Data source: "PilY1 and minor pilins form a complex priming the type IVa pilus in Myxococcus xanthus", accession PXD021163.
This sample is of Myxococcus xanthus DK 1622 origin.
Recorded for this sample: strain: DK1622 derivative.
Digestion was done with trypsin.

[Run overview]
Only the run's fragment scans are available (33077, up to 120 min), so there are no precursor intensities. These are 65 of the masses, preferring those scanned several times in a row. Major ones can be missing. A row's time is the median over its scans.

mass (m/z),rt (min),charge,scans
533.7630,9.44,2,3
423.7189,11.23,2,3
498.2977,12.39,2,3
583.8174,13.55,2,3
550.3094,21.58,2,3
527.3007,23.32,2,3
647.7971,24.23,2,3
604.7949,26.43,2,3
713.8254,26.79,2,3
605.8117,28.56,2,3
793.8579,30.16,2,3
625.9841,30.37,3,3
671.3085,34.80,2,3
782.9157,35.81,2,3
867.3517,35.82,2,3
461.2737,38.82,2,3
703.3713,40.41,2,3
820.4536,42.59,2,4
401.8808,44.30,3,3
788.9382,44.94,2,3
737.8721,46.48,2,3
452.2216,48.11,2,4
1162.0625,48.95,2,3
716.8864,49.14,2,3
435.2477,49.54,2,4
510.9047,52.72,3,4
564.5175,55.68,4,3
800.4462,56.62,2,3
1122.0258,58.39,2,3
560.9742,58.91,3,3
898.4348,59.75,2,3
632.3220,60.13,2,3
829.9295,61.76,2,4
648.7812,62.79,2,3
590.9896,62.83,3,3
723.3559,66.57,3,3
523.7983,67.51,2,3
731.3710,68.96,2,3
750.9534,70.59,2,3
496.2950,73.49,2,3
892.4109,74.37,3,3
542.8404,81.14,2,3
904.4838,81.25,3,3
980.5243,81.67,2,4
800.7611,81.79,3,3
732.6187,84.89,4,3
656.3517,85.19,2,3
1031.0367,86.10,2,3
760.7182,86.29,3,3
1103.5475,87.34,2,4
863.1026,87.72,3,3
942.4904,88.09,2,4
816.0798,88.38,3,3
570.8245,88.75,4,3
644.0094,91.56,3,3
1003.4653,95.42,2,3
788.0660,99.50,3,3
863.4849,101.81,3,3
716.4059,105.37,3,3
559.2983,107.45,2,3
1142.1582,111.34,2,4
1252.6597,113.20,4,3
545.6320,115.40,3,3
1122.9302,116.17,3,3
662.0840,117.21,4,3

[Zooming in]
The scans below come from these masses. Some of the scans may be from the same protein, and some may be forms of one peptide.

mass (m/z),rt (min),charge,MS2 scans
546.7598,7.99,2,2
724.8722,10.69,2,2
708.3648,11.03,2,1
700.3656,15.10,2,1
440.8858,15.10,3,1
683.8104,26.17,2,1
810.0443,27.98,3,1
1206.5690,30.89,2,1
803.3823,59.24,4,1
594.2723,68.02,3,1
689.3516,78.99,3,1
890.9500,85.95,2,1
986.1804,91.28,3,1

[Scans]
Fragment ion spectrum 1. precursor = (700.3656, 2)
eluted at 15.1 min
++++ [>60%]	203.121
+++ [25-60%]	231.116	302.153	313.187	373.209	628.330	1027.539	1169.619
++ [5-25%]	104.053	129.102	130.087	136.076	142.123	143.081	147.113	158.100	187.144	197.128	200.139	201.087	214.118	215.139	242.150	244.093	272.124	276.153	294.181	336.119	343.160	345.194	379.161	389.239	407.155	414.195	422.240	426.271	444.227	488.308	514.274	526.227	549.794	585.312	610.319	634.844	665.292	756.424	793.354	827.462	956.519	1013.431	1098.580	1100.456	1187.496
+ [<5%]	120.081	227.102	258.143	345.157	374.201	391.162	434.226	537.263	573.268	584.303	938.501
Top candidate: MVAAAEAKPGTPEK (0.99)
Ions assigned:
104.05: immonium M
129.10: y1-H2O
130.09: y1-NH3
143.08: internal AA
147.11: y1
200.14: internal AK
201.09: internal AE
203.12: a2
214.12: internal AAA
227.10: internal PE
231.12: b2
242.15: internal VAA
258.14: y2-H2O
272.12: internal AAE
276.15: y2
302.15: b3
313.19: internal VAAA
343.16: internal AAAE
373.21: y3
444.23: b5
549.79: y11++
573.27: b6
585.31: y12++
610.32: y6-H2O
628.33: y6
634.84: y13++
756.42: y7
827.46: y8
938.50: y9-H2O
1098.58: y11
1169.62: y12
Likely interfering peptide: LTSSGYQC[Carbamidomethyl]ASAEK [z=2] - b2 215.14, y4 434.23, y6 665.29, y7 793.35, y9 1013.43, y11 1187.50

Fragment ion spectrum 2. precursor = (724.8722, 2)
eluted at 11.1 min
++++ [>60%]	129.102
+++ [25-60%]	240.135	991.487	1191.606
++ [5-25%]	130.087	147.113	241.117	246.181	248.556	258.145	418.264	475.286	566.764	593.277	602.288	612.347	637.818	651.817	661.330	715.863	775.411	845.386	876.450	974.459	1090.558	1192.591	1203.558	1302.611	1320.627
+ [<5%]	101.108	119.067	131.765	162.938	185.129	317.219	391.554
Top candidate: KETVDTYHGTAVK (0.99)
Ions assigned:
101.11: a1
129.10: y1-H2O
130.09: y1-NH3
147.11: y1
240.14: b2-H2O
241.12: b2-NH3
246.18: y2
258.15: b2
317.22: y3
418.26: y4
475.29: y5
566.76: b10++
593.28: b11-H2O++
602.29: b11++
612.35: y6
651.82: b12++
715.86: precursor-H2O++
775.41: y7
876.45: y8
974.46: b8
991.49: y9
1090.56: y10
1191.61: y11
1203.56: b11
1302.61: b12
1320.63: y12

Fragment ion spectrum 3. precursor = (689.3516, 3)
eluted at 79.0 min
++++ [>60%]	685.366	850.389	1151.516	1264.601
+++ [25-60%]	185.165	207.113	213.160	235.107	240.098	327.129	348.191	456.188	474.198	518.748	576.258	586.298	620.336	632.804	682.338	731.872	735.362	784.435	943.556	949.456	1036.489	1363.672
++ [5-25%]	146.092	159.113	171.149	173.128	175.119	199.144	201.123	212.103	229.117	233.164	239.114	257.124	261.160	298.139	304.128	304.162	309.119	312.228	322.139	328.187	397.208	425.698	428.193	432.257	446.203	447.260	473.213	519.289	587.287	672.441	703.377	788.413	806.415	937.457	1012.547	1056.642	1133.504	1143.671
Top candidate: QQSFLVVLDSVDDTSKER (0.99)
Ions assigned:
171.15: internal VV-CO
175.12: y1
185.17: internal LV-CO
199.14: internal VV
201.12: internal LD-CO
207.11: internal SF-CO
213.16: internal LV
229.12: internal LD
233.16: internal FL-CO
235.11: internal SF
239.11: b2-H2O
240.10: b2-NH3
257.12: b2
261.16: internal FL
304.16: y2
312.23: internal LVV
327.13: b3-NH3
328.19: internal VLD
348.19: internal SFL
425.70: y7++
432.26: y3
447.26: internal SFLV
473.21: b4-H2O
474.20: b4-NH3
518.75: y9++
519.29: y4
576.26: y10++
586.30: b5-H2O
587.29: b5-NH3
620.34: y5
632.80: y11++
682.34: y12++
685.37: b6-H2O
703.38: b6
731.87: y13++
735.36: y6
784.44: b7-H2O
788.41: y14++
850.39: y7
937.46: b17-H2O++
949.46: y8
1012.55: b9-H2O
1036.49: y9
1133.50: y10-H2O
1151.52: y10
1264.60: y11
1363.67: y12

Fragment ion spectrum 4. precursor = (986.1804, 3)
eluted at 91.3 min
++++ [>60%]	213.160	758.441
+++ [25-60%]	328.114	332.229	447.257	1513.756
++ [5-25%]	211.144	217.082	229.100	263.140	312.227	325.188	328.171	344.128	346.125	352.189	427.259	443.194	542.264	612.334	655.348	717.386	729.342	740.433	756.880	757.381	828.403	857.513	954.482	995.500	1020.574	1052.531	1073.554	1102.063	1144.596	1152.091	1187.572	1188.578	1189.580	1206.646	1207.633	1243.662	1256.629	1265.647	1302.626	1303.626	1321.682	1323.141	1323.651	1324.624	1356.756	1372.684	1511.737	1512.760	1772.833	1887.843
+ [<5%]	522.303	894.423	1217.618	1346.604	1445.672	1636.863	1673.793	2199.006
Top candidate: VLVDPMVVDASGHTTIDWYVPTLDGKK (0.99)
Ions assigned:
213.16: b2
229.10: internal PM
263.14: internal YV
312.23: b3
328.17: internal PMV
332.23: y3
344.13: internal DPM
427.26: b4
443.19: internal VDPM
447.26: y4
542.26: internal PMVVD
612.33: internal PTLDGK
655.35: b6
740.43: y7-H2O
758.44: y7
857.51: y8
1020.57: y9
1052.53: y19++
1102.06: y20++
1206.65: y10
1256.63: y23-H2O++
1265.65: y23++
1321.68: y11
1323.14: y24++
1323.65: y24++ iso1
1372.68: y25++
1636.86: y14
Likely interfering peptide: AETDAQLVAENIATQLER [z=2] - y6 717.39, b7 729.34, y9 1073.55, y10 1144.60, y11 1243.66, y12 1356.76

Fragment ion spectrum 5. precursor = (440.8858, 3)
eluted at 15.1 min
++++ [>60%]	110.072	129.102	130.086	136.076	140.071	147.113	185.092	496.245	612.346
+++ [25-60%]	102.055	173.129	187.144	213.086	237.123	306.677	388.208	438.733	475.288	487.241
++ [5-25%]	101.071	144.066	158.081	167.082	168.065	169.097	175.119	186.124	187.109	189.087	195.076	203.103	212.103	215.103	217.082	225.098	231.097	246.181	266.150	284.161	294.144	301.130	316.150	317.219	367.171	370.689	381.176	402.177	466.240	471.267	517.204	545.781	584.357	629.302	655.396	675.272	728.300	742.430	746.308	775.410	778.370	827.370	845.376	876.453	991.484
Compared with scan 2, this peptide measures about 128.09 Da lighter. Recurring here: that scan's y1, y2, y3, y5, y6, y7, y8 and y9.
Top candidate: ETVDTYHGTAVK (0.99)
Ions assigned:
102.06: a1
110.07: immonium H
129.10: y1-H2O
130.09: y1-NH3
136.08: immonium Y
147.11: y1
187.11: internal VD-CO
189.09: internal DT-CO
203.10: a2
213.09: b2-H2O
215.10: internal VD
217.08: internal DT
231.10: b2
246.18: y2
301.13: internal YH
306.68: y6++
316.15: internal TVD
317.22: y3
367.17: internal HGTA
388.21: y7++
402.18: internal TYH
438.73: y8++
475.29: y5
487.24: y9-H2O++
496.25: y9++
517.20: internal DTYH
545.78: y10++
612.35: y6
775.41: y7
876.45: y8
991.48: y9

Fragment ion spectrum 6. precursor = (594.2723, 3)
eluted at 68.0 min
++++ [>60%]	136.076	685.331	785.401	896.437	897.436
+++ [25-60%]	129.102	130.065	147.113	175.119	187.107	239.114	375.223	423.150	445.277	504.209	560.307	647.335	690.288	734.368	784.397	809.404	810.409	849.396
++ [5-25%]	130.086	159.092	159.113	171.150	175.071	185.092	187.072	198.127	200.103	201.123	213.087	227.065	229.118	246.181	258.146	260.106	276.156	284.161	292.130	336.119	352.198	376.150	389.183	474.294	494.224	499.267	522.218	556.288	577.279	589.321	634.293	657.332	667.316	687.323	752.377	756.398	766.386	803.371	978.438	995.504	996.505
Top candidate: DPYQWLEDSSDAQVK (0.99)
Ions assigned:
129.10: y1-H2O
130.09: y1-NH3
136.08: immonium Y
147.11: y1
159.09: immonium W
185.09: a2
213.09: b2
246.18: y2
376.15: b3
389.18: internal PYQ
445.28: y4
504.21: b4
560.31: y5
647.34: y6
690.29: b5
734.37: y7
803.37: b6
849.40: y8
978.44: y9
Likely interfering peptide: HTIFGEVVSGYDVVEK [z=3] - b2 239.11, y2 276.16, b3 352.20, y3 375.22, y4 474.29, b4 499.27, b5 556.29, y5 589.32, b6 685.33, y6 752.38, b7 784.40, y7 809.40, y8 896.44, y9 995.50

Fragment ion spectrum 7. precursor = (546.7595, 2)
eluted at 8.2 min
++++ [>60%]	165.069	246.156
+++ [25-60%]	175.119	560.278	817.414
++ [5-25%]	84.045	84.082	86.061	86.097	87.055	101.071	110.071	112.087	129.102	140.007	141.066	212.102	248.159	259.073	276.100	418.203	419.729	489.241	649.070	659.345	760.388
Top candidate: M[Oxidation]QGTVAAGDAR (0.99)
Ions assigned:
84.05: immonium Q-NH3
101.07: immonium Q
112.09: immonium R-NH3
175.12: y1
212.10: b2-CH4SO
246.16: y2
259.07: b2-NH3
276.10: b2
418.20: y4
489.24: y5
560.28: y6
659.35: y7
760.39: y8
817.41: y9

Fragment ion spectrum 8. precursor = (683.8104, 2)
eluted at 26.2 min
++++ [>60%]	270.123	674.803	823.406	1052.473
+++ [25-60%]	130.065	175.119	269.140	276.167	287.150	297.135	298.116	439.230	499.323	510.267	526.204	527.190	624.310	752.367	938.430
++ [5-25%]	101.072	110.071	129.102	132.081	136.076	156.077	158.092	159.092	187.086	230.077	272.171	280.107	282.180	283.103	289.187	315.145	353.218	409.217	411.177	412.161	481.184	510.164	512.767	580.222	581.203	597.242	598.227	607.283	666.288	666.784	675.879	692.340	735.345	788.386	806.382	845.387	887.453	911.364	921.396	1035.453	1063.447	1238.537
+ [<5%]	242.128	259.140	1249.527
Top candidate: QWNDAQNAYTR (0.99)
Ions assigned:
101.07: a1
136.08: immonium Y
158.09: y1-NH3
159.09: immonium W
175.12: y1
230.08: internal ND
259.14: y2-NH3
276.17: y2
287.15: a2
297.14: b2-H2O
298.12: b2-NH3
315.15: b2
411.18: b3-H2O
412.16: b3-NH3
439.23: y3
510.27: y4
526.20: b4-H2O
527.19: b4-NH3
597.24: b5-H2O
598.23: b5-NH3
607.28: y5-NH3
624.31: y5
674.80: precursor-H2O++
735.35: y6-NH3
752.37: y6
806.38: y7-NH3
823.41: y7
911.36: b8-NH3
938.43: y8
1035.45: y9-NH3
1052.47: y9

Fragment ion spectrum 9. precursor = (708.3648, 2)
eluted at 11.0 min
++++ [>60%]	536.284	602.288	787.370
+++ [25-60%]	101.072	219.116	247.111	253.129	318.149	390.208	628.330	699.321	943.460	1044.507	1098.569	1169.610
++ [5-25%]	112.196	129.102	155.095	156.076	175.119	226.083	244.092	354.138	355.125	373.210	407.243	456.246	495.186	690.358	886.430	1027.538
Against scan 1, this peptide measures about 16.00 Da heavier. Shared peaks include that scan's y3, y6, y11 and y12. Shifted by that mass: that scan's b2 to 247.11, b3 to 318.15.
Top candidate: M[Oxidation]VAAAEAKPGTPEK (0.90)
Ions assigned:
129.10: y1-H2O
219.12: a2
247.11: b2
318.15: b3
373.21: y3
456.25: y4-H2O
628.33: y6
1027.54: y10
1098.57: y11
1169.61: y12
Likely interfering peptide: QDQTGVGQPDASGR [z=2] - y1 175.12, b2 244.09, y4 390.21, y6 602.29, y8 787.37, y10 943.46, y11 1044.51

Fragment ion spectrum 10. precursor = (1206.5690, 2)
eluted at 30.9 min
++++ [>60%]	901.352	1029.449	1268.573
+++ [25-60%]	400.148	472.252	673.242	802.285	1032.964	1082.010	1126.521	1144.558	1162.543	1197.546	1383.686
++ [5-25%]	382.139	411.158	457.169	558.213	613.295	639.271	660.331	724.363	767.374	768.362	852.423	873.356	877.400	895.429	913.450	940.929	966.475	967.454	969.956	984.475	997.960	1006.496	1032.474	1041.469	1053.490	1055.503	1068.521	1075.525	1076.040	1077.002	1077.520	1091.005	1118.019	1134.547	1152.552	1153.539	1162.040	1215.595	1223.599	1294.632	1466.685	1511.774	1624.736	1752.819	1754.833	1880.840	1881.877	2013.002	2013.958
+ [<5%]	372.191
Top candidate: MMHGTDEVKPAAPTSAQQGGSVAAA (0.99)
Ions assigned:
382.14: b3-H2O
400.15: b3
457.17: b4
558.21: b5
613.30: internal PTSAQQ
660.33: y8
673.24: b6
768.36: b15-H2O++
802.29: b7
873.36: a8
901.35: b8
940.93: b18++
969.96: y21-NH3++
997.96: b20++
1029.45: b9
1032.47: b21-H2O++
1032.96: b21-NH3++
1041.47: b21++
1075.53: y23++
1082.01: b22-H2O++
1091.01: b22++
1118.02: b23-NH3++
1144.56: y13
1153.54: b24-NH3++
1162.04: b24++
1162.54: b24++ iso1
1197.55: b11
1215.60: y14
1268.57: b12
1383.69: y16
1466.69: b14
1511.77: y17
1624.74: b16
1752.82: b17
1880.84: b18
2013.00: y22

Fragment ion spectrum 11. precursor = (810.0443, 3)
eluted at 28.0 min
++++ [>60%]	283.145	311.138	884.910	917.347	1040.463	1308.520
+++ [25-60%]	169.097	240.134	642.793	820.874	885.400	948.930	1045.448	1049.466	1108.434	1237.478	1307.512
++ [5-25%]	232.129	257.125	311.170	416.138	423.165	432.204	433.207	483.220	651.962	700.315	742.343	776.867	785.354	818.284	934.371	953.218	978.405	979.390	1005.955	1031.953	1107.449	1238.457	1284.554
Compared with scan 10, the neutral mass is about 15.99 Da heavier. Shifted by that mass: scan 10's b3 to 416.14, b7 to 818.28, b8 to 917.35, b9 to 1045.45, b12 to 1284.55.
Top candidate: M[Oxidation]MHGTDEVKPAAPTSAQQGGSVAAA (0.60); alternatively MM[Oxidation]HGTDEVKPAAPTSAQQGGSVAAA (0.35)
Localization is not certain.
Ions assigned (first sequence):
169.10: internal PA
232.13: y3
240.13: internal PAA
257.13: internal QQ
416.14: b3
642.79: b12++
785.35: b15++
818.28: b7
820.87: b16++
884.91: b17++
917.35: b8
948.93: b18++
1005.96: b20++
1040.46: b21-H2O++
1045.45: b9
1049.47: b21++
1284.55: b12

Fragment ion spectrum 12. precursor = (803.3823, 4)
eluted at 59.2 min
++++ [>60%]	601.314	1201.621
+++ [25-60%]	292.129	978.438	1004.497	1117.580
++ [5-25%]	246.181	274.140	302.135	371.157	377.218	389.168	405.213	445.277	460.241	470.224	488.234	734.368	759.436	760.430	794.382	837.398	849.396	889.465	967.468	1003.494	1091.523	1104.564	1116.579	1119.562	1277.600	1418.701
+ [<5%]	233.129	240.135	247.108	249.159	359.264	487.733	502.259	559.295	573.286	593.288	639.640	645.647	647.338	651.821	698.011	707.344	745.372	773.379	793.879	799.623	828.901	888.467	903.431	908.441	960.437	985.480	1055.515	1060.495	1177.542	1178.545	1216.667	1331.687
Against scan 6, this peptide measures about 1429.71 Da heavier. Shared peaks include that scan's y2, y4, y6, y7, y8 and y9.
Top candidate: KETVDTYHGTAVKDPYQWLEDSSDAQVK (0.90)
Ions assigned:
240.14: b2-H2O
246.18: y2
445.28: y4
487.73: b8++
573.29: b5
647.34: y6
651.82: b12++
707.34: b18+++
734.37: y7
773.38: b14++
837.40: b7
849.40: y8
903.43: b16++
967.47: b17++
978.44: y9
1091.52: y10
1277.60: y11

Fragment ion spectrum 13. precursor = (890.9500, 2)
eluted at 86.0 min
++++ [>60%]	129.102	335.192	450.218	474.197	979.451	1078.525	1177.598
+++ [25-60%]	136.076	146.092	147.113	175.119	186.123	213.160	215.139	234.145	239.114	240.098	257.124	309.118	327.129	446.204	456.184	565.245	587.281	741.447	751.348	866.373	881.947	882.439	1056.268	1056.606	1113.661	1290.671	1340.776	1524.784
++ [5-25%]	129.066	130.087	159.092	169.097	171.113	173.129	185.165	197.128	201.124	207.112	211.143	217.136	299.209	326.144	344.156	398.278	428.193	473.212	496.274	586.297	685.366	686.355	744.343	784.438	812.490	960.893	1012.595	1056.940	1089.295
Compared with scan 3, this peptide measures about 285.15 Da lighter. Shared peaks include that scan's b2. Shifted by that mass: scan 3's y3 to 147.11 (y1 here), y4 to 234.15 (y2 here), y5 to 335.19 (y3 here), y6 to 450.22 (y4 here), y7 to 565.25 (y5 here).
Top candidate: QQSFLVVLDSVDDTSK (0.99)
Ions assigned:
129.10: y1-H2O
130.09: y1-NH3
147.11: y1
185.17: internal LV-CO
213.16: internal LV
234.15: y2
239.11: b2-H2O
240.10: b2-NH3
257.12: b2
326.14: b3-H2O
327.13: b3-NH3
335.19: y3
344.16: b3
450.22: y4
473.21: b4-H2O
474.20: b4-NH3
565.25: y5
586.30: b5-H2O
587.28: b5-NH3
685.37: b6-H2O
686.36: b6-NH3
751.35: y7
784.44: b7-H2O
866.37: y8
881.95: precursor-H2O++
882.44: precursor-NH3++
979.45: y9
1078.53: y10
1177.60: y11
1290.67: y12
1524.78: y14

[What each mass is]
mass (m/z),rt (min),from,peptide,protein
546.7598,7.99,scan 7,M[Oxidation]QGTVAAGDAR,Proton/peptide symporter family protein (Q1D947)
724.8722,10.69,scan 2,KETVDTYHGTAVK,prolyl oligopeptidase (Q1D7P1)
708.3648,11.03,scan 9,M[Oxidation]VAAAEAKPGTPEK,Proton/peptide symporter family protein (Q1D947)
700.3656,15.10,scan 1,MVAAAEAKPGTPEK,Proton/peptide symporter family protein (Q1D947)
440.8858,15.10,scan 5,ETVDTYHGTAVK,prolyl oligopeptidase (Q1D7P1)
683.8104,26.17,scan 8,QWNDAQNAYTR,prolyl oligopeptidase (Q1D7P1)
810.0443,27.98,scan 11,M[Oxidation]MHGTDEVKPAAPTSAQQGGSVAAA (site uncertain),Proton/peptide symporter family protein (Q1D947)
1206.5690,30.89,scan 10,MMHGTDEVKPAAPTSAQQGGSVAAA,Proton/peptide symporter family protein (Q1D947)
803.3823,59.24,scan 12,KETVDTYHGTAVKDPYQWLEDSSDAQVK,prolyl oligopeptidase (Q1D7P1)
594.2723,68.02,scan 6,DPYQWLEDSSDAQVK,prolyl oligopeptidase (Q1D7P1)
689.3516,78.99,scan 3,QQSFLVVLDSVDDTSKER,prolyl oligopeptidase (Q1D7P1)
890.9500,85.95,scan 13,QQSFLVVLDSVDDTSK,prolyl oligopeptidase (Q1D7P1)
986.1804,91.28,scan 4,VLVDPMVVDASGHTTIDWYVPTLDGKK,prolyl oligopeptidase (Q1D7P1)

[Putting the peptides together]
- Scans 1, 7, 9, 10 and 11: 3 peptides of Proton/peptide symporter family protein (MXAN_2607, Q1D947). These scans cover residues 1-11, 212-225 and 438-462 of its 462 residues.
- Scans 2, 3, 4, 5, 6, 8, 12 and 13: 8 peptides of prolyl oligopeptidase (MXAN_3129, Q1D7P1). These scans cover residues 44-82 and 129-173 of its 735 residues.